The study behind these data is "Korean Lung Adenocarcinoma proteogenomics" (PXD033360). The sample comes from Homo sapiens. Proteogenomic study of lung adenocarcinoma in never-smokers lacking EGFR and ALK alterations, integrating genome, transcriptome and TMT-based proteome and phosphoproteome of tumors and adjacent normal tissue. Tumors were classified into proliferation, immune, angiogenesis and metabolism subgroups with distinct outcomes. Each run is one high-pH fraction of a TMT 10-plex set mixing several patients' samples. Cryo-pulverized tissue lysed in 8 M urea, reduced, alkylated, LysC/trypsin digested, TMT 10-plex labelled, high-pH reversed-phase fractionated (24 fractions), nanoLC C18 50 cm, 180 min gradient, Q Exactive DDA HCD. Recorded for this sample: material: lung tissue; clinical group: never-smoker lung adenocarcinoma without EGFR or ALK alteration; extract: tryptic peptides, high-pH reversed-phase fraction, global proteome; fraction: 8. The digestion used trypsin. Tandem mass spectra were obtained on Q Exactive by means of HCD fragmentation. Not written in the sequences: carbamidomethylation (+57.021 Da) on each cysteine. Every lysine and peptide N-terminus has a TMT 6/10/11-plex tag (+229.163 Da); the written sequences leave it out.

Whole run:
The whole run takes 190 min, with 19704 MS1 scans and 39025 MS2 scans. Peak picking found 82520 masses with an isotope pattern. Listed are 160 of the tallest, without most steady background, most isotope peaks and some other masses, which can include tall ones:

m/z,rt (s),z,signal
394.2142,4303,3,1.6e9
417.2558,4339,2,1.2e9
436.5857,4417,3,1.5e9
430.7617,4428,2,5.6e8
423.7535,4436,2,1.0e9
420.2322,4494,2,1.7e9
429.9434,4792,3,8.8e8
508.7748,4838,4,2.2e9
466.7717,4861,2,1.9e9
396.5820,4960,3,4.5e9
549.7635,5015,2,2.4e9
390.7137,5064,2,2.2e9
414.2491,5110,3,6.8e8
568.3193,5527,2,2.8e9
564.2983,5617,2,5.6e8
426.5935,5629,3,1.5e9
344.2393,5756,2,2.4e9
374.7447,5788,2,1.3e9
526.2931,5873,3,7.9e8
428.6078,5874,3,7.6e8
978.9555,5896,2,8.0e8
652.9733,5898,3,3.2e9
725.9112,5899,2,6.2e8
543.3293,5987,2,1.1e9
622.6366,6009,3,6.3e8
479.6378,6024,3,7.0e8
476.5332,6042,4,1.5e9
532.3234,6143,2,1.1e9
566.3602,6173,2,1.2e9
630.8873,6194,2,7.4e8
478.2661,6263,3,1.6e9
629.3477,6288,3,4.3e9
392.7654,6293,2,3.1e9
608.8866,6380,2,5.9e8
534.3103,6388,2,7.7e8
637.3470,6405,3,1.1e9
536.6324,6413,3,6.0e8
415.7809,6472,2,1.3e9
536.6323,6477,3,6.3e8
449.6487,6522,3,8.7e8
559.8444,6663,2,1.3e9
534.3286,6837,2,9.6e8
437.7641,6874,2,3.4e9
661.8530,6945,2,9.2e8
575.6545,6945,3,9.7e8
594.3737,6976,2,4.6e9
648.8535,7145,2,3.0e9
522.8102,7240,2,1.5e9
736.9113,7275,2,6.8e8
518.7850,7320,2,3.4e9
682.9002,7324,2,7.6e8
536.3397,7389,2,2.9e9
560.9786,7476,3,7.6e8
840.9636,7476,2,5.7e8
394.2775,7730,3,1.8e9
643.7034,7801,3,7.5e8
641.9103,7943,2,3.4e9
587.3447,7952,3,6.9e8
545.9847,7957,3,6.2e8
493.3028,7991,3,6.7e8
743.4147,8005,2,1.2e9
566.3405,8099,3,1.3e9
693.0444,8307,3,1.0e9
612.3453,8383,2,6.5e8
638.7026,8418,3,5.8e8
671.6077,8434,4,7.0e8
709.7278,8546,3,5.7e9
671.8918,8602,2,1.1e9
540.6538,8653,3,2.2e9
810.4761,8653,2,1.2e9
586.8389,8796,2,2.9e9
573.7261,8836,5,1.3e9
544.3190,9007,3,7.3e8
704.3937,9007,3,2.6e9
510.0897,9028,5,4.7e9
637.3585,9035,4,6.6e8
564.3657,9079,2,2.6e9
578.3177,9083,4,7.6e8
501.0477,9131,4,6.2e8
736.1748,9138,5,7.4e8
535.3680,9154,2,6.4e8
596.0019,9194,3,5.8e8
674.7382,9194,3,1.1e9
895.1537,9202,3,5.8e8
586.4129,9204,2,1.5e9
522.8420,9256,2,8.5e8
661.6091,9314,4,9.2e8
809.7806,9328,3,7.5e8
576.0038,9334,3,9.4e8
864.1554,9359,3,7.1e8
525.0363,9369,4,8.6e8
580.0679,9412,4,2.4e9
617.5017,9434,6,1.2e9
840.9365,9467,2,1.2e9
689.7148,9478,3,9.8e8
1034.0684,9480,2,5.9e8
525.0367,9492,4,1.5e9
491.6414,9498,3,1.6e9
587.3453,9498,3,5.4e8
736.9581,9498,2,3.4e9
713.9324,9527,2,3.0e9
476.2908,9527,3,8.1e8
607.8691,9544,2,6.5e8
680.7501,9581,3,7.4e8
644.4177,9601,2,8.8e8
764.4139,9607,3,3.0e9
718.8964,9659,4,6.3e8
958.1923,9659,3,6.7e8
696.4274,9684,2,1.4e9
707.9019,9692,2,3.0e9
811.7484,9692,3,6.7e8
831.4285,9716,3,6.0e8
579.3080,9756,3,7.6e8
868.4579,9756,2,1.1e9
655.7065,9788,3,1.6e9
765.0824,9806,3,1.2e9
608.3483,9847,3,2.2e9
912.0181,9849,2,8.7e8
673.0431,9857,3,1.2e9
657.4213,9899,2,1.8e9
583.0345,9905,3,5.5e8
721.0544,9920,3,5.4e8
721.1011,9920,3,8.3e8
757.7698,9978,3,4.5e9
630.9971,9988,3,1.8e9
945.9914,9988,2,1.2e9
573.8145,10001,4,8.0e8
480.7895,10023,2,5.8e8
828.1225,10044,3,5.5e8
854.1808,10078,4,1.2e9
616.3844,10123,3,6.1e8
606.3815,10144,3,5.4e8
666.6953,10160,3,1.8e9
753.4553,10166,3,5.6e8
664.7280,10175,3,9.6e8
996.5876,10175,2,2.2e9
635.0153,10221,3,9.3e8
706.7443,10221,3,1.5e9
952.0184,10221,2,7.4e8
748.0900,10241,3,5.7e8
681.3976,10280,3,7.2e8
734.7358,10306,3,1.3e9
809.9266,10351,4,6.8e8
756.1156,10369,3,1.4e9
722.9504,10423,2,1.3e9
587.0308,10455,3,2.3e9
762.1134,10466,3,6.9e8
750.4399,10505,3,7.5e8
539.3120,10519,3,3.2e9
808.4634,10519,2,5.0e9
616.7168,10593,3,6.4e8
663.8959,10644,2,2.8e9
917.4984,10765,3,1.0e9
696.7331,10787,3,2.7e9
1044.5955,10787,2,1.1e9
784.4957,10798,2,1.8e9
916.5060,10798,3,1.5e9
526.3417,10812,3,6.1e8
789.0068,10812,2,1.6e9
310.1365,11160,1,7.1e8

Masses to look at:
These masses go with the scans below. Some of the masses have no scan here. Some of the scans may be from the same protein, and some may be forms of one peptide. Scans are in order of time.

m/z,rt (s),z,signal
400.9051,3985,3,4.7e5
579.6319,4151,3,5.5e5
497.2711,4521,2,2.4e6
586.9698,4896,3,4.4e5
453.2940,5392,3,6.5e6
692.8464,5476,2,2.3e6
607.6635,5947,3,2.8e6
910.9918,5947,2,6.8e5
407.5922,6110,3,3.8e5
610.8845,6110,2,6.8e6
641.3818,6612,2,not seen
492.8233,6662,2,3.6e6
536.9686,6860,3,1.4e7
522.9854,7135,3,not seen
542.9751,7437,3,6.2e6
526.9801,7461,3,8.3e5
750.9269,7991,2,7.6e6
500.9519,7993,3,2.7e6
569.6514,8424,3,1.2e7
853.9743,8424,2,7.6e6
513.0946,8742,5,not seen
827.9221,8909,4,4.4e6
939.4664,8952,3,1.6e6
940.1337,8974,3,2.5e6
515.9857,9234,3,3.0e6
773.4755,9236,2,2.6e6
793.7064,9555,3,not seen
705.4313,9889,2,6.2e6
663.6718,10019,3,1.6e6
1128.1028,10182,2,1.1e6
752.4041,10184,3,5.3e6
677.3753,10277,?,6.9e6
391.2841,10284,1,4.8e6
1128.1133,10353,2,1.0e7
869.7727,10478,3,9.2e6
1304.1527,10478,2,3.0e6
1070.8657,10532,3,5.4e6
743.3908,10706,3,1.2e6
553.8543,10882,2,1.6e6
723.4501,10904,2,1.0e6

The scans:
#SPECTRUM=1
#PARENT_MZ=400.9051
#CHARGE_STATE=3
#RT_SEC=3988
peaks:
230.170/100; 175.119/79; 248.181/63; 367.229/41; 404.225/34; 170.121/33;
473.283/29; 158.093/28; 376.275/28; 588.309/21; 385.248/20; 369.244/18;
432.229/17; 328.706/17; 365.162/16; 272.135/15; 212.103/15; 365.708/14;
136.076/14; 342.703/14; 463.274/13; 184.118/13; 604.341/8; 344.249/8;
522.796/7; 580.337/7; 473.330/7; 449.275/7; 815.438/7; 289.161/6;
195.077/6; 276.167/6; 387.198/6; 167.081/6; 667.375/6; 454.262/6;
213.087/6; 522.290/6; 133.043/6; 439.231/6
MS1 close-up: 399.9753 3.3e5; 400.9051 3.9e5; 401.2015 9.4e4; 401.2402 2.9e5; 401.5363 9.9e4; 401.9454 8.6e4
Call: RPNSIQTR
Confidence: 0.99
Annotation: y1-NH3 at 158.093, y1 at 175.119, whole tag at 230.170, y2 at 276.167, b4++ at 342.703, y3-NH3 at 387.198, y3 at 404.225, b6++ at 463.274, b3-NH3 at 580.337, y5 at 604.341, b4-NH3 at 667.375, y7 at 815.438

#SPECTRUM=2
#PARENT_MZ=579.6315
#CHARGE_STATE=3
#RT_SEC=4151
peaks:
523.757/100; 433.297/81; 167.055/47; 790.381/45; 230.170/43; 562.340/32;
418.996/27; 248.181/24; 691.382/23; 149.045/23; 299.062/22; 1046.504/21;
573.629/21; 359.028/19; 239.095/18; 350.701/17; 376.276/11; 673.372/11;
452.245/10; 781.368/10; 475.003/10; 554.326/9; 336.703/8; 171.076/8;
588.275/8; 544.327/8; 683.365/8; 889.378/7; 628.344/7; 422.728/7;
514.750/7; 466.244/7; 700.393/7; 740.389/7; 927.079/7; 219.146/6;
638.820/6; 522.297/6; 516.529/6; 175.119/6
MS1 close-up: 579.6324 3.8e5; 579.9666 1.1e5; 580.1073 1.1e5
Call: unassigned

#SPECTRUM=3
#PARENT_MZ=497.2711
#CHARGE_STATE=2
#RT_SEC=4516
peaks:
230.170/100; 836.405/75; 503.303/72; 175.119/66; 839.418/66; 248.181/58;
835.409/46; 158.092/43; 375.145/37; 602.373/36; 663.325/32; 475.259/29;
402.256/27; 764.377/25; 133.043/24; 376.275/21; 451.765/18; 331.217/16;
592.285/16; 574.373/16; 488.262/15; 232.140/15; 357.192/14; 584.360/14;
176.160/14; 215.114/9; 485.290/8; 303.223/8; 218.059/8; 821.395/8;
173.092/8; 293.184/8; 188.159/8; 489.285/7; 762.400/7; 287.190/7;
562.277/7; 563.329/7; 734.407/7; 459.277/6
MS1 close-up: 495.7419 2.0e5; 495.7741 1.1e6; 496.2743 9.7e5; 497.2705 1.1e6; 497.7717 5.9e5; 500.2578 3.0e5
Call: TATVCGR
Confidence: 0.99
Annotation: Imm-C(cam) at 133.043, y1-NH3 at 158.092, AT internal at 173.092, y1 at 175.119, y2-NH3 at 215.114, CG internal at 218.059, whole tag at 230.170, y2 at 232.140, a1 at 303.223, b1 at 331.217, y3-NH3 at 375.145, b2 at 402.256, b3-H2O at 485.290, prec-H2O++ at 488.262, b3 at 503.303, a4 at 574.373, b4-H2O at 584.360, y5 at 592.285, b4 at 602.373, y6 at 663.325, a5 at 734.407, b5 at 762.400

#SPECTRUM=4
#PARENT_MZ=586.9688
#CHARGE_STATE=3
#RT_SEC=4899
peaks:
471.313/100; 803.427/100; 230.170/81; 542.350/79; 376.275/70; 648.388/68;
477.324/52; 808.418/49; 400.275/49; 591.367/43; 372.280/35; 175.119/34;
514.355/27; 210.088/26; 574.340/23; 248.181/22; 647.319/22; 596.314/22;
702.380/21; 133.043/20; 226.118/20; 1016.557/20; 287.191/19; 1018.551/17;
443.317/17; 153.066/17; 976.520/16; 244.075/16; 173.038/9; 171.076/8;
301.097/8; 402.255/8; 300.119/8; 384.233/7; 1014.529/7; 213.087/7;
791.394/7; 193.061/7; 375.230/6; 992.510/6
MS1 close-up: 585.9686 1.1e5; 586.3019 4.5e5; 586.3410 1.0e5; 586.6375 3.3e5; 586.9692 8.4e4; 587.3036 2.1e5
Call: GIAACM(+15.99)TCGNTK as its M+1 isotope
Confidence: 0.90
Annotation: Imm-C(cam) at 133.043, whole tag at 230.170, b1 at 287.191, a2 at 372.280, y1 at 376.275, b2 at 400.275, a3 at 443.317, b3 at 471.313, y2 at 477.324, a4 at 514.355, b4 at 542.350, y3-NH3 at 574.340, y3 at 591.367, y4 at 648.388, b5 at 702.380, y5-NH3 at 791.394, y5 at 808.418

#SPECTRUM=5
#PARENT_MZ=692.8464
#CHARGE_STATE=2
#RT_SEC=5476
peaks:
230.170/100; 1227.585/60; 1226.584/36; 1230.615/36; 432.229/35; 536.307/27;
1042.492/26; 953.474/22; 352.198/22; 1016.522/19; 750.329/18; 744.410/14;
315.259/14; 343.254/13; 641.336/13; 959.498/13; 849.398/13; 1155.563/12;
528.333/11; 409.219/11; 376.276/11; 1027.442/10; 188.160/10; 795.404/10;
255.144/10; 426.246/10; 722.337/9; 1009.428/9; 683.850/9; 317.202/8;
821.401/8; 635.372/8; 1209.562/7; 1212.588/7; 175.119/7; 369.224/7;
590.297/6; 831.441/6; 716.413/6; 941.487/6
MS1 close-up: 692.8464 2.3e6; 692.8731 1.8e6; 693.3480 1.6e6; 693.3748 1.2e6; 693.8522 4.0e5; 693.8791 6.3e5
Call: SDGTCVCK
Confidence: 0.90
Annotation: whole tag at 230.170, b1 at 317.202, y1 at 376.276, b2 at 432.229, y2 at 536.307, b4 at 590.297, y3 at 635.372, prec-H2O++ at 683.850, a5 at 722.337, b5 at 750.329, y4 at 795.404, a6 at 821.401, b6 at 849.398, y6 at 953.474, b7 at 1009.428

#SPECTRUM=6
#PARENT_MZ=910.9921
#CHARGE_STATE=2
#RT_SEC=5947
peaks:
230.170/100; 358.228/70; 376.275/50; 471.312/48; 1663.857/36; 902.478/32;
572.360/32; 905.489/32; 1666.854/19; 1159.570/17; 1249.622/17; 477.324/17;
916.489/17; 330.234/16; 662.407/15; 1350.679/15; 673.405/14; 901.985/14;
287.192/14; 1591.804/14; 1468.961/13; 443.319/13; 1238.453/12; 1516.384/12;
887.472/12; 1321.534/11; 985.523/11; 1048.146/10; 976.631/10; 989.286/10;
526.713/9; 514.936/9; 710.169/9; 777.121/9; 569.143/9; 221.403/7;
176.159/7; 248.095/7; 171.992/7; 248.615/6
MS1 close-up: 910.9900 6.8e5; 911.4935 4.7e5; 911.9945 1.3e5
Call: GALTTQDENGQTK
Confidence: 0.99
Annotation: whole tag at 230.170, b1 at 287.192, a2 at 330.234, b2 at 358.228, y1 at 376.275, a3 at 443.319, b3 at 471.312, y2 at 477.324, b4 at 572.360, y4 at 662.407, b5 at 673.405, y6-H2O at 887.472, prec-H2O++ at 901.985, prec-NH3++ at 902.478, y6 at 905.489, b7 at 916.489, b9 at 1159.570, y9 at 1249.622, y10 at 1350.679

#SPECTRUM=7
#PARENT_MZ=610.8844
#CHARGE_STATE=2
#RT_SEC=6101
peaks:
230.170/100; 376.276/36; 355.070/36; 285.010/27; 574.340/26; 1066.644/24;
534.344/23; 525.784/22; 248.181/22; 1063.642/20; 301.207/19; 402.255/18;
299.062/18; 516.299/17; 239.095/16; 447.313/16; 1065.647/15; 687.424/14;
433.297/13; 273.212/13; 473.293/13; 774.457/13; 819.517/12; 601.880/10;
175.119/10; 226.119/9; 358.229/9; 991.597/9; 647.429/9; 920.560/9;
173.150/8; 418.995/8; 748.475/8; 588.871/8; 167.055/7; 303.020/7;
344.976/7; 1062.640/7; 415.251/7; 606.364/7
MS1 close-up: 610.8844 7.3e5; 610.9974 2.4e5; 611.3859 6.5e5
Call: ATATISAK
Confidence: 0.99
Annotation: whole tag at 230.170, a1 at 273.212, b1 at 301.207, y1 at 376.276, b2 at 402.255, y2 at 447.313, b3 at 473.293, y3 at 534.344, b4 at 574.340, prec-H2O++ at 601.880, y4 at 647.429, b5 at 687.424, y5 at 748.475, b6 at 774.457, y6 at 819.517, y7 at 920.560

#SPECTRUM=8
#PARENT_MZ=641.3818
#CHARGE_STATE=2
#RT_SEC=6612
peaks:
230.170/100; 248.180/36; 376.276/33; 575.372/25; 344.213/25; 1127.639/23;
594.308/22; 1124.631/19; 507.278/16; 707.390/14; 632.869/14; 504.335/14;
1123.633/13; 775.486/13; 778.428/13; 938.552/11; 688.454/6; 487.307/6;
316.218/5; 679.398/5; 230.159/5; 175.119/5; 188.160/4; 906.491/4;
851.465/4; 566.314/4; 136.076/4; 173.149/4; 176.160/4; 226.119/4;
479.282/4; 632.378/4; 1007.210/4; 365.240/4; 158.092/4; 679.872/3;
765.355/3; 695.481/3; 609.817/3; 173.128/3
Call: NYSIAQK
Confidence: 0.99
Annotation: Imm-Y at 136.076, whole tag at 230.170, a1 at 316.218, b1 at 344.213, y1 at 376.276, a2 at 479.282, y2-NH3 at 487.307, y2 at 504.335, b2 at 507.278, a3 at 566.314, y3 at 575.372, b3 at 594.308, prec-H2O++ at 632.378, prec-NH3++ at 632.869, a4 at 679.398, y4 at 688.454, b4 at 707.390, y5 at 775.486, b5 at 778.428, b6 at 906.491, y6 at 938.552

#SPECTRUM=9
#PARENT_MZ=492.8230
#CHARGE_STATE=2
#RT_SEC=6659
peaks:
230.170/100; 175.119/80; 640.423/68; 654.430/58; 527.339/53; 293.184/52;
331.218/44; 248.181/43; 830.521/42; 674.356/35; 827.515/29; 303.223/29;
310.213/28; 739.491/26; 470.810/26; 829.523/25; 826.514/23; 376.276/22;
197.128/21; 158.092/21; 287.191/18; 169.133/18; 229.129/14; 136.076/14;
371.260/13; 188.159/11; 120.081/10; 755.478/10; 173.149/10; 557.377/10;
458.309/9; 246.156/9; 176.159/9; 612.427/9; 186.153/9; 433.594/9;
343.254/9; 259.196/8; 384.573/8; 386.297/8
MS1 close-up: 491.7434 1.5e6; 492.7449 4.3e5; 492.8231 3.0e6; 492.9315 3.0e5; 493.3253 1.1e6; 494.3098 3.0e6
Call: TPVLVAR
Confidence: 0.99
Annotation: y1-NH3 at 158.092, PV-CO internal at 169.133, y1 at 175.119, PV internal at 197.128, y2-NH3 at 229.129, whole tag at 230.170, y2 at 246.156, a1 at 303.223, PVL internal at 310.213, b1 at 331.218, y4 at 458.309, b3 at 527.339, y5 at 557.377, a4 at 612.427, b4 at 640.423, y6 at 654.430, b5 at 739.491

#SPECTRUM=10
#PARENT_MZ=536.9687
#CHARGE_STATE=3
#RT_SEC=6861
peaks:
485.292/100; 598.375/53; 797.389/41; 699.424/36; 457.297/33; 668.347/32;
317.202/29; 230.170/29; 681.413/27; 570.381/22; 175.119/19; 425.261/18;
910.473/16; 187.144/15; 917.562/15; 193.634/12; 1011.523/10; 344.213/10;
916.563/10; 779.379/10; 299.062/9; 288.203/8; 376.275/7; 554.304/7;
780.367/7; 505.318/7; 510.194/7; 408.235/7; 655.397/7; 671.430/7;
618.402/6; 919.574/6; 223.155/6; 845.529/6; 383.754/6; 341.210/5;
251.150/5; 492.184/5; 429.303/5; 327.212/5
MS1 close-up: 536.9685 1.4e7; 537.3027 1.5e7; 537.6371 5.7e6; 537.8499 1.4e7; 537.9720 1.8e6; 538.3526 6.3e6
Call: SPALTIENEHIR
Confidence: 0.99
Annotation: y1 at 175.119, HI-CO internal at 223.155, whole tag at 230.170, HI internal at 251.150, y2 at 288.203, b1 at 317.202, y3-NH3 at 408.235, y3 at 425.261, a3 at 457.297, b3 at 485.292, ENEH internal at 510.194, y4 at 554.304, a4 at 570.381, b4 at 598.375, y5 at 668.347, a5 at 671.430, b5-H2O at 681.413, b5 at 699.424, y6-H2O at 779.379, y6-NH3 at 780.367, y6 at 797.389, y7 at 910.473, y8 at 1011.523

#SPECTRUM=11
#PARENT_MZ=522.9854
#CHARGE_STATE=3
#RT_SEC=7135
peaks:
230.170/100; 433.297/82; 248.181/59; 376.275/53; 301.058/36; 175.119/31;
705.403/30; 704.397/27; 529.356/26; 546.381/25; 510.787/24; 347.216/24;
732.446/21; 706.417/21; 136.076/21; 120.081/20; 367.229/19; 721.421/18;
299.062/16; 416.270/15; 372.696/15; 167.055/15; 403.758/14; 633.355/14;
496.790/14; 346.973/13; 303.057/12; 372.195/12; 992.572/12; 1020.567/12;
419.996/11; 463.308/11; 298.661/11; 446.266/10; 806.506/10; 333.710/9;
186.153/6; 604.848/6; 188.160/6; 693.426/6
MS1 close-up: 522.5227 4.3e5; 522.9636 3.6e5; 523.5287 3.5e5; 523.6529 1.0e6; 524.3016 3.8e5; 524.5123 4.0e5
Call: RYTAIGELGK as its M+1 isotope
Confidence: 0.99
Annotation: Imm-Y at 136.076, whole tag at 230.170, y1 at 376.275, y2-NH3 at 416.270, y2 at 433.297, b6++ at 446.266, b7++ at 510.787, y3-NH3 at 529.356, y3 at 546.381, b3-NH3 at 633.355, a4 at 693.426, b4-NH3 at 704.397, b4-NH3 M+1 at 705.403, b4 at 721.421, y5 at 732.446, a7 at 992.572, b7 at 1020.567

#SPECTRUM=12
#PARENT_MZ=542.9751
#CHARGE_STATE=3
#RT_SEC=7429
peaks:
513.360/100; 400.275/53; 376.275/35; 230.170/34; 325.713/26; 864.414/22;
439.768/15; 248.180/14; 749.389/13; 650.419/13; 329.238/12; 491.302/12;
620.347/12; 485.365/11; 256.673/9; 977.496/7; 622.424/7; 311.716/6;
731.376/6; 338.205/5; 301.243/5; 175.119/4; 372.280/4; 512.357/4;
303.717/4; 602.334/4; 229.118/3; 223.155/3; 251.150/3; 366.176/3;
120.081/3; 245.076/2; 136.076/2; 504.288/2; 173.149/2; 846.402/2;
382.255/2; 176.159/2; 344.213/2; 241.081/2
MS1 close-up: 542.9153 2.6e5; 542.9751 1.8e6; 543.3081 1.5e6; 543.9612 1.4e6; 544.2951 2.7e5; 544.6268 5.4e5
Call: VALHLDEEDK
Confidence: 0.99
Annotation: LH-CO internal at 223.155, LD internal at 229.118, whole tag at 230.170, DE internal at 245.076, LH internal at 251.150, a1 at 301.243, b4++ at 325.713, b1 at 329.238, HLD internal at 366.176, a2 at 372.280, y1 at 376.275, b5++ at 382.255, b2 at 400.275, b6++ at 439.768, a3 at 485.365, y2 at 491.302, b7++ at 504.288, b3 at 513.360, y3-H2O at 602.334, y3 at 620.347, a4 at 622.424, b4 at 650.419, y4-H2O at 731.376, y4 at 749.389, y5-H2O at 846.402, y5 at 864.414, y6 at 977.496

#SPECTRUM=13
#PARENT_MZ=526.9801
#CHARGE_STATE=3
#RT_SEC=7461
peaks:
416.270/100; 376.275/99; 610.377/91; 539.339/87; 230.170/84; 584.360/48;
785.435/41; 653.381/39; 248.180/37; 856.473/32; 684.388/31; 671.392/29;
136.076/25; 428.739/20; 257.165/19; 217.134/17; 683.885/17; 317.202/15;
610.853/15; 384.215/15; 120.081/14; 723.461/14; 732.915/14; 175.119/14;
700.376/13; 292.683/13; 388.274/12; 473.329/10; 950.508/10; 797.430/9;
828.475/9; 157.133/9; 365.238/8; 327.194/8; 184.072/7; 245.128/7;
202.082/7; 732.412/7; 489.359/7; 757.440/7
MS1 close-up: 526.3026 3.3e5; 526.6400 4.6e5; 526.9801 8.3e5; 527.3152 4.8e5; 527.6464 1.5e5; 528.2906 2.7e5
Call: SVPASNAIAYK
Confidence: 0.99
Annotation: Imm-Y at 136.076, SN-H2O internal at 184.072, SN internal at 202.082, whole tag at 230.170, b1 at 317.202, y1 at 376.275, a2 at 388.274, b2 at 416.270, y2 at 539.339, b4 at 584.360, y3 at 610.377, b5-H2O at 653.381, b5 at 671.392, y4 at 723.461, a6 at 757.440, b6 at 785.435, a7 at 828.475, b7 at 856.473

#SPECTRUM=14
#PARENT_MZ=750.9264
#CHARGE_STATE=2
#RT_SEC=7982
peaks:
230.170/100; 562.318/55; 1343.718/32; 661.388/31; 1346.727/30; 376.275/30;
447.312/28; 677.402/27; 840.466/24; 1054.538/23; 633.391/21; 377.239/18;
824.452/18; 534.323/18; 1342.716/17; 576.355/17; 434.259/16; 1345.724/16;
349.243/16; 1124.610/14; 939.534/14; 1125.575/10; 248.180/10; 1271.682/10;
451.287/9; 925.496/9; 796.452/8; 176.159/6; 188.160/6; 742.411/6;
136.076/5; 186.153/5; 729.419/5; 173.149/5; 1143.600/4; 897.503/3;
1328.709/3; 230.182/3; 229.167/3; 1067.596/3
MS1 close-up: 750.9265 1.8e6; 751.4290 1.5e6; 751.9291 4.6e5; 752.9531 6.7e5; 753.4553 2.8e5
Call: FGQVYTEAK
Confidence: 0.99
Annotation: Imm-Y at 136.076, whole tag at 230.170, a1 at 349.243, y1 at 376.275, b1 at 377.239, b2 at 434.259, y2 at 447.312, a3 at 534.323, b3 at 562.318, y3 at 576.355, a4 at 633.391, b4 at 661.388, y4 at 677.402, prec-NH3++ at 742.411, a5 at 796.452, b5 at 824.452, y5 at 840.466, a6 at 897.503, b6 at 925.496, y6 at 939.534, b7 at 1054.538, y7 at 1067.596, y8 at 1124.610, b8 at 1125.575

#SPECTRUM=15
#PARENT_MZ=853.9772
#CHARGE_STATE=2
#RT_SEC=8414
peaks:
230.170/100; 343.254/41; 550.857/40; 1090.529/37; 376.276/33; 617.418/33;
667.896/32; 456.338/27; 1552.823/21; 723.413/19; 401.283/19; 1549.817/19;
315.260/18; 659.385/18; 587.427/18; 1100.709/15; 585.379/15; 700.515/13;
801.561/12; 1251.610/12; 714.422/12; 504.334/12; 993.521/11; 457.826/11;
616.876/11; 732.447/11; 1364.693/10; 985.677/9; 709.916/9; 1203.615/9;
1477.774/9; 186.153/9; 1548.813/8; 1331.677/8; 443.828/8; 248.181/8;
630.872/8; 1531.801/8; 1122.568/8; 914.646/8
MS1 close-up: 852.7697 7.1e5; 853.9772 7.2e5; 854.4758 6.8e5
Call: LIEECTDLQK
Confidence: 0.99
Annotation: whole tag at 230.170, a1 at 315.260, b1 at 343.254, y1 at 376.276, b2 at 456.338, y2 at 504.334, b3 at 585.379, y3 at 617.418, b4 at 714.422, y4 at 732.447, y6 at 993.521, b7 at 1090.529, y7 at 1122.568, b8 at 1203.615, y8 at 1251.610, b9 at 1331.677, y9 at 1364.693

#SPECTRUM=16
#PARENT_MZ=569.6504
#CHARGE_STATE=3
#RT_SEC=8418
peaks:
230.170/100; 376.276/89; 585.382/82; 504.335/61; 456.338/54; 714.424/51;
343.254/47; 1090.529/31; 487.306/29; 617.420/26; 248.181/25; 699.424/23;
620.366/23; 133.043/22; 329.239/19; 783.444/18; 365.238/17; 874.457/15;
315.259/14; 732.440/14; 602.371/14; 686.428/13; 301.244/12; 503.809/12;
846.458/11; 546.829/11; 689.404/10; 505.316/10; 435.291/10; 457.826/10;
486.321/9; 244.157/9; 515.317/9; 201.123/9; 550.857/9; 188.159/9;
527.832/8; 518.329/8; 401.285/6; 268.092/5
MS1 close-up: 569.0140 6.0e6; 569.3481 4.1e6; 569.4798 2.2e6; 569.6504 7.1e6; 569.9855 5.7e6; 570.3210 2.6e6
Same neutral mass as scan 15, in a different charge state and at about the same time. Shared peaks include scan 15's b2, b3, b4, b7, y1, y2, y3 and y4.
Call: LIEECTDLQK
Confidence: 0.99
Annotation: Imm-C(cam) at 133.043, whole tag at 230.170, y2-NH3++ at 244.157, a1 at 315.259, b1 at 343.254, y1 at 376.276, b2 at 456.338, y2-H2O at 486.321, y2-NH3 at 487.306, y2 at 504.335, b3 at 585.382, y3 at 617.420, a4 at 686.428, b4 at 714.424, y4 at 732.440, a5 at 846.458, b5 at 874.457, b7 at 1090.529

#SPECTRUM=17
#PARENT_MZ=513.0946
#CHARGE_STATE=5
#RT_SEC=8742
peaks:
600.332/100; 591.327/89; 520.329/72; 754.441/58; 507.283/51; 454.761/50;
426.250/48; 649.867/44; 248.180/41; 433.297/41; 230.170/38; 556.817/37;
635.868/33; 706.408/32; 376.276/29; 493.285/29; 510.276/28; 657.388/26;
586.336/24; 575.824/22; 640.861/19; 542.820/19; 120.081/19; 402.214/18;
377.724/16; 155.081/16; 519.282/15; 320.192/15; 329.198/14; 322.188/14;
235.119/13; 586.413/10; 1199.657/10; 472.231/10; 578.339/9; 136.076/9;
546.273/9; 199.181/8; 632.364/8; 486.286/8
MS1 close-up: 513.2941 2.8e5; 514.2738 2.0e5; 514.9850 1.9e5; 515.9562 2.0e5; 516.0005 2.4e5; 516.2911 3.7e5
Call: NSDRTPLVSVLLEGPPHSGK
Confidence: 0.99
Annotation: GP internal at 155.081, whole tag at 230.170, PH internal at 235.119, y4-H2O++ at 320.192, y4++ at 329.198, y1 at 376.276, y5++ at 377.724, b5++ at 402.214, y6++ at 426.250, y2 at 433.297, y7++ at 454.761, b7++ at 507.283, y8-H2O++ at 510.276, y8++ at 519.282, y3 at 520.329, b3 at 546.273, b8++ at 556.817, y9++ at 575.824, b9-H2O++ at 591.327, b9++ at 600.332, y10++ at 632.364, b10-H2O++ at 640.861, b10++ at 649.867, y4 at 657.388, b11++ at 706.408, y5 at 754.441, b9 at 1199.657

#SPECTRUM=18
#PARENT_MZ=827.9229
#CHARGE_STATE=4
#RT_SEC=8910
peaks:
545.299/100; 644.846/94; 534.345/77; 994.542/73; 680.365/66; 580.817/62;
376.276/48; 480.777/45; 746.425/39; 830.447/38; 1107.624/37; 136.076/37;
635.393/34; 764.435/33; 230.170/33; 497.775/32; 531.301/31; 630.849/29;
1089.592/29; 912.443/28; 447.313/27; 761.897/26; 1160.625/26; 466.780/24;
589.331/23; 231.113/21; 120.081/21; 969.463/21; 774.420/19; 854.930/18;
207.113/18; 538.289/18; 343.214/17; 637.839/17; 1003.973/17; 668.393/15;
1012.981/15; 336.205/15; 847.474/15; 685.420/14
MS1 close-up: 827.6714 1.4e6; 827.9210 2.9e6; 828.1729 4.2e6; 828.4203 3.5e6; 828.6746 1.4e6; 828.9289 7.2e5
Call: RAVEFQEAQAYADDNSLLFM(+15.99)ETSAK
Confidence: 0.90
Annotation: Imm-F at 120.081, Imm-Y at 136.076, whole tag at 230.170, b4++ at 343.214, y1 at 376.276, y2 at 447.313, b6++ at 480.777, y3 at 534.345, b7++ at 545.299, b8++ at 580.817, y4 at 635.393, b9++ at 644.846, b4-NH3 at 668.393, b10++ at 680.365, b4 at 685.420, y5-H2O at 746.425, b11++ at 761.897, y5 at 764.435, y6-CH4SO at 847.474, b13++ at 854.930, b14++ at 912.443, b15++ at 969.463, y7-CH4SO at 994.542, b16-H2O++ at 1003.973, b16++ at 1012.981, b7 at 1089.592, y8-CH4SO at 1107.624, b8 at 1160.625

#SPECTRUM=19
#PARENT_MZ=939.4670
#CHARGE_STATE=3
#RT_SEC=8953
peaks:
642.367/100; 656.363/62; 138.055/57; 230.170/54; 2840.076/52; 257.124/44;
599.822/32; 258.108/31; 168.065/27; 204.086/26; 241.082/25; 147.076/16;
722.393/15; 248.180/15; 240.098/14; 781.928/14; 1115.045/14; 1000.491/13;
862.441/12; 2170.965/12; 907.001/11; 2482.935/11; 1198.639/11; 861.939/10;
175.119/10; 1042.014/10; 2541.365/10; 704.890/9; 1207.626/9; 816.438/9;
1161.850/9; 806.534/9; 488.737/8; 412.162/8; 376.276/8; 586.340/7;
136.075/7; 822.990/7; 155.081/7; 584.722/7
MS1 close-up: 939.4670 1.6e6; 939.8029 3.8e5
Call: NLENIRDNLPPGCYNTQALEQQ
Confidence: 0.90
Annotation: Imm-Y at 136.075, y1 at 147.076, whole tag at 230.170, y2-H2O at 257.124, y2-NH3 at 258.108, PPGC internal at 412.162, b3 at 586.340, b8++ at 599.822, b9++ at 656.363, b10++ at 704.890, b12++ at 781.928, b13++ at 861.939, b13++ M+1 at 862.441, b15++ at 1000.491, b16-H2O++ at 1042.014, b17++ at 1115.045, b8 at 1198.639

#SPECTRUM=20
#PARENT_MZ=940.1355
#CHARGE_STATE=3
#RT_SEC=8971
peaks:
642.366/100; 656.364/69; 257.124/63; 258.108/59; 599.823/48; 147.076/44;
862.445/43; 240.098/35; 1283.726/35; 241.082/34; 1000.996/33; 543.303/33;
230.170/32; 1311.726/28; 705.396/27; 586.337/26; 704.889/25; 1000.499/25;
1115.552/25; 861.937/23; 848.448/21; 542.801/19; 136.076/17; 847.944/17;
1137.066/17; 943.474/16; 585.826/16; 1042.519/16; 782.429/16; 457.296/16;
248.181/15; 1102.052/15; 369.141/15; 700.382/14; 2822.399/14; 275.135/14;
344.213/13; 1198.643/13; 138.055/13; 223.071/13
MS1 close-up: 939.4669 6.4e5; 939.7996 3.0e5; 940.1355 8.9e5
Call: NLENIRDNLPPGCYNTQALEQQ as its M+2 isotope
Confidence: 0.95
Annotation: Imm-Y at 136.076, y1 at 147.076, whole tag at 230.170, y2-H2O at 257.124, y2-NH3 at 258.108, y2 at 275.135, b1 at 344.213, b2 at 457.296, b7++ at 542.801, b7++ M+1 at 543.303, b3 at 586.337, b8++ at 599.823, b9++ at 656.364, b4 at 700.382, b10++ at 704.889, b10++ M+1 at 705.396, b13++ at 861.937, b13++ M+1 at 862.445, b14++ at 943.474, b15++ at 1000.499, b15++ M+1 at 1000.996, b8 at 1198.643, a9 at 1283.726, b9 at 1311.726

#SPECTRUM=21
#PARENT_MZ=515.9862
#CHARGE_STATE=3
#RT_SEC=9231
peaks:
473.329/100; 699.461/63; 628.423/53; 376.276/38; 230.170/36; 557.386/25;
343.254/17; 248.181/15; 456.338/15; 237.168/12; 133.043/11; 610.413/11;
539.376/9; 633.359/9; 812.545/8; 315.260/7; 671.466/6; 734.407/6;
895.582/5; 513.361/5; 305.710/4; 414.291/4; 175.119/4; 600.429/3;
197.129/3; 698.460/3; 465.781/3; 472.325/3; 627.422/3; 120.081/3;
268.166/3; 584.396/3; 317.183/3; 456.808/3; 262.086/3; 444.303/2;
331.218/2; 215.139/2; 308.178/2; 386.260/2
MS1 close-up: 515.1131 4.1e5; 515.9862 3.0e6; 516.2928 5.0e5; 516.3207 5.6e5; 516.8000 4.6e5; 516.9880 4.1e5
Call: ILTAALTCPK
Confidence: 0.99
Annotation: Imm-C(cam) at 133.043, LT-H2O internal at 197.129, LT internal at 215.139, whole tag at 230.170, y2++ at 237.168, TC internal at 262.086, a1 at 315.260, y3++ at 317.183, b1 at 343.254, y1 at 376.276, b2 at 456.338, y2 at 473.329, b3-H2O at 539.376, b3 at 557.386, a4 at 600.429, b4-H2O at 610.413, b4 at 628.423, y3 at 633.359, a5 at 671.466, b5 at 699.461, y4 at 734.407, b6 at 812.545, b7-H2O at 895.582

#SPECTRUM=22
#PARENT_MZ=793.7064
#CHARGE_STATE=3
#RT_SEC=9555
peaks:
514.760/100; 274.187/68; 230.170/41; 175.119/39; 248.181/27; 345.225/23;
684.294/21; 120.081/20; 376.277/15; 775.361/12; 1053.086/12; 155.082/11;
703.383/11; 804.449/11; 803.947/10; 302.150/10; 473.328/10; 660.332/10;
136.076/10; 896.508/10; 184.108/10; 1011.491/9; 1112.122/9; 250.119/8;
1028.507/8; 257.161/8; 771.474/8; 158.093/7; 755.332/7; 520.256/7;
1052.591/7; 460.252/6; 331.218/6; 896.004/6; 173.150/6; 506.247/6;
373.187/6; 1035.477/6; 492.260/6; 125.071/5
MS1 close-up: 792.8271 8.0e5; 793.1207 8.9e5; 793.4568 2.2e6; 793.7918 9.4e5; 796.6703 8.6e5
Call: no confident match

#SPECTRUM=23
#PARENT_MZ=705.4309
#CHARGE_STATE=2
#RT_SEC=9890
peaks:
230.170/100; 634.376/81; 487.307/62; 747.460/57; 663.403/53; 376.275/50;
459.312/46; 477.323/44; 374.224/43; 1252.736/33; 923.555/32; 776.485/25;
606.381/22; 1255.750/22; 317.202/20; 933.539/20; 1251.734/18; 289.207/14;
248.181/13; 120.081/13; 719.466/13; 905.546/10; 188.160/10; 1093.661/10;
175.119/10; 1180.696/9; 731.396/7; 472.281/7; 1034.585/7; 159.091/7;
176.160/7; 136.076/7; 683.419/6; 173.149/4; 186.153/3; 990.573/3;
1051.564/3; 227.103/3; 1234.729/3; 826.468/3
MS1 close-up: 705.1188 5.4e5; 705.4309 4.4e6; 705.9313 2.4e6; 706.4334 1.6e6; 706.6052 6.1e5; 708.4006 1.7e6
Call: SGIFLWTK
Confidence: 0.99
Annotation: Imm-F at 120.081, Imm-W at 159.091, whole tag at 230.170, a1 at 289.207, b1 at 317.202, b2 at 374.224, y1 at 376.275, a3 at 459.312, y2 at 477.323, b3 at 487.307, a4 at 606.381, b4 at 634.376, y3 at 663.403, a5 at 719.466, b5 at 747.460, y4 at 776.485, y5-H2O at 905.546, y5 at 923.555, b6 at 933.539, b7 at 1034.585, y7 at 1093.661

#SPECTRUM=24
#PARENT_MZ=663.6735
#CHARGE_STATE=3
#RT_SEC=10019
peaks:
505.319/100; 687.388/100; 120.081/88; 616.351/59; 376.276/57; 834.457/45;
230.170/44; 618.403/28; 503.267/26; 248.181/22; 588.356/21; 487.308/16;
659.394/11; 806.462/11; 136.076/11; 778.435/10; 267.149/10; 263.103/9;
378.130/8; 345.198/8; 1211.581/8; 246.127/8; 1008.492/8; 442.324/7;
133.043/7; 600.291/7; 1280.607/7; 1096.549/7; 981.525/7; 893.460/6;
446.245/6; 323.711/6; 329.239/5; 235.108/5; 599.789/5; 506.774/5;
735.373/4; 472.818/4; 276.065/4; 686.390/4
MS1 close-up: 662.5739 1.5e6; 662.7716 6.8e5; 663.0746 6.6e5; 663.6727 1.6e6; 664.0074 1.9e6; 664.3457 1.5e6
Call: DTGLAFFDDCIEK
Confidence: 0.99
Annotation: Imm-F at 120.081, Imm-C(cam) at 133.043, whole tag at 230.170, FD-CO internal at 235.108, FD internal at 263.103, DC internal at 276.065, b1 at 345.198, y1 at 376.276, FDD internal at 378.130, b2 at 446.245, y2-H2O at 487.308, b3 at 503.267, y2 at 505.319, a4 at 588.356, b4 at 616.351, y3 at 618.403, a5 at 659.394, b5 at 687.388, y4 at 778.435, a6 at 806.462, b6 at 834.457, y5 at 893.460, b7 at 981.525, y6 at 1008.492, b8 at 1096.549, b9 at 1211.581

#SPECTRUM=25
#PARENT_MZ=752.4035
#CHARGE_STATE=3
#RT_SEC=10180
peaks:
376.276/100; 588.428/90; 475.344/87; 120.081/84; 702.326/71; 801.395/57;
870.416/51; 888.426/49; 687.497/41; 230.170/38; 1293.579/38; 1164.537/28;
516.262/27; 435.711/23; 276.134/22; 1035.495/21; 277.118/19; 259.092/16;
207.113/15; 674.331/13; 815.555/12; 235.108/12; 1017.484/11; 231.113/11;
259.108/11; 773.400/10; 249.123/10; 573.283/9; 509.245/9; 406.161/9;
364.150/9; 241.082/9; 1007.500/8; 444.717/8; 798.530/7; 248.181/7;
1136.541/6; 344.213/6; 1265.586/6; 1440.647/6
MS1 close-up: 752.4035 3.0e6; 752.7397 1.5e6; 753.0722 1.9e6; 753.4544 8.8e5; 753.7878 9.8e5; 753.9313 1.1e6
Call: NGDGEVSFEEFQVLVK
Confidence: 0.99
Annotation: Imm-F at 120.081, SF-CO internal at 207.113, whole tag at 230.170, SF internal at 235.108, EE-H2O internal at 241.082, FE-CO internal at 249.123, EE internal at 259.092, FE-H2O internal at 259.108, FQ internal at 276.134, FE internal at 277.118, b1 at 344.213, SFE internal at 364.150, y1 at 376.276, FEE internal at 406.161, y2 at 475.344, b3 at 516.262, b4 at 573.283, y3 at 588.428, a5 at 674.331, y4 at 687.497, b5 at 702.326, a6 at 773.400, y5-NH3 at 798.530, b6 at 801.395, y5 at 815.555, b7-H2O at 870.416, b7 at 888.426, a8 at 1007.500, b8-H2O at 1017.484, b8 at 1035.495, a9 at 1136.541, b9 at 1164.537, a10 at 1265.586, b10 at 1293.579, b11 at 1440.647

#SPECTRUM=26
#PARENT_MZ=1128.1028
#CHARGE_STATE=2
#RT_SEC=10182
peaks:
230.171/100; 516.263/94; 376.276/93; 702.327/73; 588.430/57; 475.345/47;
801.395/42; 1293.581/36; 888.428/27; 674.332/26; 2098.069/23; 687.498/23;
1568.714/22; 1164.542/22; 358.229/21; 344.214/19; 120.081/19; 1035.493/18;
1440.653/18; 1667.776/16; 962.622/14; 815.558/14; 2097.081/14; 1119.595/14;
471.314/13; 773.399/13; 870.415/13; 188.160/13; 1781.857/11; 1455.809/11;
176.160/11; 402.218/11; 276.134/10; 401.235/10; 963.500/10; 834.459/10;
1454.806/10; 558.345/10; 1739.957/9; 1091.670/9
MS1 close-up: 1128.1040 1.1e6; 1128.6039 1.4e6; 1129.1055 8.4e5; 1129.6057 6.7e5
The same neutral mass as scan 25, at another charge and at about the same time. Shared peaks include scan 25's b9, b10, b11, y1, y2, y3, y4 and y5.
Call: NGDGEVSFEEFQVLVK
Confidence: 0.99
Annotation: Imm-F at 120.081, whole tag at 230.171, FQ internal at 276.134, b1 at 344.214, y1 at 376.276, b2 at 401.235, y2 at 475.345, b3 at 516.263, y3 at 588.430, a5 at 674.332, y4 at 687.498, b5 at 702.327, a6 at 773.399, b6 at 801.395, y5 at 815.558, b7-H2O at 870.415, b7 at 888.428, y6 at 962.622, b8 at 1035.493, y7 at 1091.670, prec-NH3++ at 1119.595, b9 at 1164.542, b10 at 1293.581, b11 at 1440.653, y10 at 1454.806, y10 M+1 at 1455.809, b12 at 1568.714, b13 at 1667.776, y13 at 1739.957

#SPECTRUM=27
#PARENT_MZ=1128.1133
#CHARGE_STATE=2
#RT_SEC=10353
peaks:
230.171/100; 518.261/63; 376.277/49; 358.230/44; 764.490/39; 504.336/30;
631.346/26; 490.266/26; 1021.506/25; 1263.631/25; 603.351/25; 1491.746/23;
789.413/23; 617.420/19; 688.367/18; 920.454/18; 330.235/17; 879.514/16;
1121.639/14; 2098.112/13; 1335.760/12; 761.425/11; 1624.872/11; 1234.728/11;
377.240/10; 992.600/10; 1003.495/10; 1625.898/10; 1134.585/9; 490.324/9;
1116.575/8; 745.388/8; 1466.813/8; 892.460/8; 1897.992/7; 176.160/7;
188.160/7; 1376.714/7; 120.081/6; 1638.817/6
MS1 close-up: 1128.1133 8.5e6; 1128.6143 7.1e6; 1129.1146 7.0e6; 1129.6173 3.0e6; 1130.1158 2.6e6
Call: QCIGTMTIEIDFLQK
Confidence: 0.99
Annotation: Imm-F at 120.081, whole tag at 230.171, a1 at 330.235, b1 at 358.230, y1 at 376.277, a2 at 490.266, y2 at 504.336, b2 at 518.261, a3 at 603.351, y3 at 617.420, b3 at 631.346, b4 at 688.367, a5 at 761.425, y4 at 764.490, b5 at 789.413, y5 at 879.514, a6 at 892.460, b6 at 920.454, y6 at 992.600, b7-H2O at 1003.495, b7 at 1021.506, b8-H2O at 1116.575, y7 at 1121.639, b8 at 1134.585, y8 at 1234.728, b9 at 1263.631, b10 at 1376.714, y10 at 1466.813, b11 at 1491.746, y12 at 1624.872, b12 at 1638.817, y14 at 1897.992

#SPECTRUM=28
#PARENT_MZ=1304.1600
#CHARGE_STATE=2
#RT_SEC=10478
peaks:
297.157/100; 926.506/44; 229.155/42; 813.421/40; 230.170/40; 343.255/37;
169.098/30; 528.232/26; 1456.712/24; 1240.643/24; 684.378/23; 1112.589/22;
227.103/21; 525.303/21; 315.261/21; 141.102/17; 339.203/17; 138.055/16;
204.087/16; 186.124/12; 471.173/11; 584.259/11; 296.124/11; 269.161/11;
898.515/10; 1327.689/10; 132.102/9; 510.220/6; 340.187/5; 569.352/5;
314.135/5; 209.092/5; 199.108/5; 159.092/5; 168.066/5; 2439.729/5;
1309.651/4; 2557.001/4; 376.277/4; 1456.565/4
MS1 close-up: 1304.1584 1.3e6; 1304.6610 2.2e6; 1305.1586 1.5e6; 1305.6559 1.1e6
Call: IPEDEIWQSEPESVDVPAQPI
Confidence: 0.99
Annotation: y1 at 132.102, PA-CO internal at 141.102, Imm-W at 159.092, PA internal at 169.098, PE-CO internal at 199.108, PE-H2O internal at 209.092, PE internal at 227.103, y2 at 229.155, whole tag at 230.170, SEP-H2O internal at 296.124, PAQ internal at 297.157, SEP internal at 314.135, a1 at 315.261, y3-H2O at 339.203, y3-NH3 at 340.187, b1 at 343.255, PEDE internal at 471.173, y5 at 525.303, PESVD internal at 528.232, b3 at 569.352, PEDEI internal at 584.259, b4 at 684.378, b5 at 813.421, a6 at 898.515, b6 at 926.506, b7 at 1112.589, b8 at 1240.643, b10 at 1456.712

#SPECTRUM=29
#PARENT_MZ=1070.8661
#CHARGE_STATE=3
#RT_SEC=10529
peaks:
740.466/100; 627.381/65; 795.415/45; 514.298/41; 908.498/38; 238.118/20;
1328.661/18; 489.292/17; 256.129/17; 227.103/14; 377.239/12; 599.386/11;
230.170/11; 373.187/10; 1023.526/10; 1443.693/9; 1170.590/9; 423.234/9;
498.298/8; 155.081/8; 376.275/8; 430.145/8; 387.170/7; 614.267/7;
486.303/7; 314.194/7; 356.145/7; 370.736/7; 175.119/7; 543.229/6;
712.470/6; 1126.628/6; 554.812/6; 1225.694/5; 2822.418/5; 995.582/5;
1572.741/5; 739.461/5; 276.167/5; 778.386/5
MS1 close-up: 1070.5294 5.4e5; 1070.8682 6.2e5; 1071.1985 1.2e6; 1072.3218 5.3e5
Call: FHLLPGTMVEGPEEDGTFDLPFQFTR as its M+1 isotope
Confidence: 0.99
Annotation: PG internal at 155.081, y1 at 175.119, PE internal at 227.103, whole tag at 230.170, PGT-H2O internal at 238.118, PGT internal at 256.129, y2 at 276.167, b3++ at 314.194, PEE internal at 356.145, b4++ at 370.736, PFQ internal at 373.187, b1 at 377.239, PGTM internal at 387.170, y3 at 423.234, a2 at 486.303, b7-H2O++ at 489.292, b7++ at 498.298, b2 at 514.298, b8-H2O++ at 554.812, a3 at 599.386, b3 at 627.381, a4 at 712.470, b4 at 740.466, y6-NH3 at 778.386, y6 at 795.415, y7 at 908.498, b7 at 995.582, y8 at 1023.526, b8 at 1126.628, y9 at 1170.590, b9 at 1225.694, y11 at 1328.661, y12 at 1443.693, y13 at 1572.741

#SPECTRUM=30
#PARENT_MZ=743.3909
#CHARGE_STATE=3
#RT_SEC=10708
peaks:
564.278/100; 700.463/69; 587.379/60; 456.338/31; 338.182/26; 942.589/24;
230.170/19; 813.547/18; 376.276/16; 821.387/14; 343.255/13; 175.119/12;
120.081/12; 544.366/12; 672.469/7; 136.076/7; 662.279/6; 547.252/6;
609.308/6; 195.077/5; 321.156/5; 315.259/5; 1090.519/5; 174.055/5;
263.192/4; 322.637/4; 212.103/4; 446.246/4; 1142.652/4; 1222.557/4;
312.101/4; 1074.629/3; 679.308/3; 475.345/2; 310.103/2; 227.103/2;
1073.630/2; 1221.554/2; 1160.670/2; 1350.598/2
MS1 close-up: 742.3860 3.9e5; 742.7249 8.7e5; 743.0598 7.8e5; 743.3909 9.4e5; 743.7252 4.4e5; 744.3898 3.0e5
Call: LLMLIEMSLQM(+15.99)DPEYR as its M+1 isotope
Confidence: 0.90
Annotation: Imm-Y at 136.076, y1 at 175.119, PE internal at 227.103, whole tag at 230.170, a1 at 315.259, y2-NH3 at 321.156, y2 at 338.182, b1 at 343.255, b2 at 456.338, y4-NH3 at 547.252, y4 at 564.278, b3 at 587.379, y5-NH3 at 662.279, a4 at 672.469, y5 at 679.308, b4 at 700.463, b5 at 813.547, b6 at 942.589, b7 at 1073.630, b7 M+1 at 1074.629, y9-CH4SO at 1090.519, b8-H2O at 1142.652, b8 at 1160.670, y10-CH4SO at 1221.554, y10-CH4SO M+1 at 1222.557, y11-CH4SO at 1350.598

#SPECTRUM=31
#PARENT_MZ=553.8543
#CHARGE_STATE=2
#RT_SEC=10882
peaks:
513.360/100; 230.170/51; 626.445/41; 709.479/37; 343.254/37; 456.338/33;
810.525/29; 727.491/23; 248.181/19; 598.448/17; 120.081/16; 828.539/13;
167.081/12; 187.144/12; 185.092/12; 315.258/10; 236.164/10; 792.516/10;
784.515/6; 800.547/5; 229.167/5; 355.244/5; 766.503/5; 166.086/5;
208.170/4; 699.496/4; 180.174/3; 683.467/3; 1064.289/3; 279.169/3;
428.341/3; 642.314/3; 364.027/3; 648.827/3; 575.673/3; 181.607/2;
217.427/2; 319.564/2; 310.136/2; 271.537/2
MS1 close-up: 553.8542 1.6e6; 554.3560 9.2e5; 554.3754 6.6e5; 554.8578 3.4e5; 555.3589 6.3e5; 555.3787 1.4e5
Call: LIGLTTIF
Confidence: 0.90
Other possibilities: LLGITTLF (confidence 0.05)
I/L variants: identical fragment masses.
Annotation under the best match: Imm-F at 120.081, y1 at 166.086, whole tag at 230.170, y2 at 279.169, a1 at 315.258, b1 at 343.254, a2 at 428.341, b2 at 456.338, b3 at 513.360, a4 at 598.448, b4 at 626.445, a5 at 699.496, b5-H2O at 709.479, b5 at 727.491, a6 at 800.547, b6-H2O at 810.525, b6 at 828.539

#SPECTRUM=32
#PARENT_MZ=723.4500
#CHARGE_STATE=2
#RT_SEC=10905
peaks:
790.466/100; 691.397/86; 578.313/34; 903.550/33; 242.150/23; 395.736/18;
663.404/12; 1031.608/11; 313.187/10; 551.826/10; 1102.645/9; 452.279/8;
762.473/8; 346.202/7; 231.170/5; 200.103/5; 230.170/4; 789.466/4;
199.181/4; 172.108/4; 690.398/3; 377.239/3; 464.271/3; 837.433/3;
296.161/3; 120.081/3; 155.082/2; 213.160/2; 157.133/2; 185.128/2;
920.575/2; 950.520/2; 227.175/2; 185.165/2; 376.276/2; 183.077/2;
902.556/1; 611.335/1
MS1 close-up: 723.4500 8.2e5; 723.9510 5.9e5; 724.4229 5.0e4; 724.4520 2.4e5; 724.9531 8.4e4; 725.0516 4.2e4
Call: FSNLVLQALLV
Confidence: 0.99
Annotation: Imm-F at 120.081, AL-CO internal at 157.133, QA-CO internal at 172.108, AL internal at 185.128, LL-CO internal at 199.181, QA internal at 200.103, y2-H2O at 213.160, LL internal at 227.175, whole tag at 230.170, y2 at 231.170, LQ internal at 242.150, LQA internal at 313.187, b1 at 377.239, b2 at 464.271, b3 at 578.313, a4 at 663.404, b4 at 691.397, a5 at 762.473, b5 at 790.466, b6 at 903.550, b7 at 1031.608, b8 at 1102.645

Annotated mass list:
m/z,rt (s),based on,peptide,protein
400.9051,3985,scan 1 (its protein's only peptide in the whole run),RPNSIQTR,PTPDC1 (rests on one peptide)
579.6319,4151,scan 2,unassigned,-
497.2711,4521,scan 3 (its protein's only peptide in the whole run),TATVCGR,CDC42EP2 (rests on one peptide)
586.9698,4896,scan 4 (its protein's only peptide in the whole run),GIAACM(+15.99)TCGNTK as its M+1 isotope,TRRAP (rests on one peptide)
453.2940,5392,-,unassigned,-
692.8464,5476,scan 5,SDGTCVCK,LAMC2
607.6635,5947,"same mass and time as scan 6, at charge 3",GALTTQDENGQTK,AKAP8L
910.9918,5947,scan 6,GALTTQDENGQTK,AKAP8L
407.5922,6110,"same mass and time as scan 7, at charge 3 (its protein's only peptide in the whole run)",ATATISAK,WBP11 (rests on one peptide)
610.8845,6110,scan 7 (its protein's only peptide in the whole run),ATATISAK,WBP11 (rests on one peptide)
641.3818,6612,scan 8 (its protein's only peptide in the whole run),NYSIAQK,TRRAP (rests on one peptide)
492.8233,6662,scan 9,TPVLVAR,KIDINS220
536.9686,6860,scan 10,SPALTIENEHIR,MAN2B1
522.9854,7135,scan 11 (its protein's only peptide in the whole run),RYTAIGELGK as its M+1 isotope,TRUB1 (rests on one peptide)
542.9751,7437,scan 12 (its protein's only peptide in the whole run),VALHLDEEDK,KYNU (rests on one peptide)
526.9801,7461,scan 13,SVPASNAIAYK,DENND4C
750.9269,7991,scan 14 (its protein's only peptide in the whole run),FGQVYTEAK,STT3A (rests on one peptide)
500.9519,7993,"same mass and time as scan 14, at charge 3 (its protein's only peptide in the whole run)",FGQVYTEAK,STT3A (rests on one peptide)
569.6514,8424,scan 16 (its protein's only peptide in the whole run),LIEECTDLQK,OAS1 (rests on one peptide)
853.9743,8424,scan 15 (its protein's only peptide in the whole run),LIEECTDLQK,OAS1 (rests on one peptide)
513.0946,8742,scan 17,NSDRTPLVSVLLEGPPHSGK,NSF
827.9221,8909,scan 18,RAVEFQEAQAYADDNSLLFM(+15.99)ETSAK,RAB5C
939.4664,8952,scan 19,NLENIRDNLPPGCYNTQALEQQ,LAMC2
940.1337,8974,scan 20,NLENIRDNLPPGCYNTQALEQQ as its M+2 isotope,LAMC2
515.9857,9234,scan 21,ILTAALTCPK,DENND4C
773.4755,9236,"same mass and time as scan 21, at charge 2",ILTAALTCPK,DENND4C
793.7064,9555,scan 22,unassigned,-
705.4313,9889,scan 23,SGIFLWTK,DENND4C
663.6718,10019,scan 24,DTGLAFFDDCIEK,DENND4C
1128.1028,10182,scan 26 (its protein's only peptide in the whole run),NGDGEVSFEEFQVLVK,S100G (rests on one peptide)
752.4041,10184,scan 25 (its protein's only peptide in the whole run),NGDGEVSFEEFQVLVK,S100G (rests on one peptide)
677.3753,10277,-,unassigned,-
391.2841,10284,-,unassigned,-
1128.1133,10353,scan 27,QCIGTMTIEIDFLQK,NSF
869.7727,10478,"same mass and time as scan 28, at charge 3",IPEDEIWQSEPESVDVPAQPI,MAOB
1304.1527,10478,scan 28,IPEDEIWQSEPESVDVPAQPI,MAOB
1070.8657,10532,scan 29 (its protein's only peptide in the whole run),FHLLPGTMVEGPEEDGTFDLPFQFTR as its M+1 isotope,CDC42EP2 (rests on one peptide)
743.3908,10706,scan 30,LLMLIEMSLQM(+15.99)DPEYR as its M+1 isotope,NSF
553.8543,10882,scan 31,LIGLTTIF,MAOB (or a close relative)
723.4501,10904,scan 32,FSNLVLQALLV,NSF

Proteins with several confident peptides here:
- Scans 3 and 29: 2 peptides of Cdc42 effector protein 2 (CDC42EP2, O14613). These scans cover residues 62-94 of its 210 residues.
- Scans 4 and 8: 2 peptides of Transformation/transcription domain-associated protein (TRRAP, Q9Y4A5). These scans cover residues 1743-1749 and 2196-2207 of its 3859 residues.
- Scans 5, 19 and 20: 2 peptides of Laminin subunit gamma-2 (LAMC2, Q13753). These scans cover residues 587-594 and 1172-1193 of its 1193 residues.
- Scans 13, 21, 23 and 24: 4 peptides of DENN domain-containing protein 4C (DENND4C, Q5VZ89). These scans cover residues 198-208, 639-651, 876-883 and 1079-1088 of its 1909 residues.
- Scans 17, 27, 30 and 32: 4 peptides of Vesicle-fusing ATPase (NSF, P46459). These scans cover residues 90-104, 530-549, 618-628 and 710-725 of its 744 residues.
- Scans 28 and 31: 2 peptides of Amine oxidase [flavin-containing] B (MAOB, P27338). These scans cover residues 457-477 and 495-502 of its 520 residues. 1 of the peptides could also come from a close relative.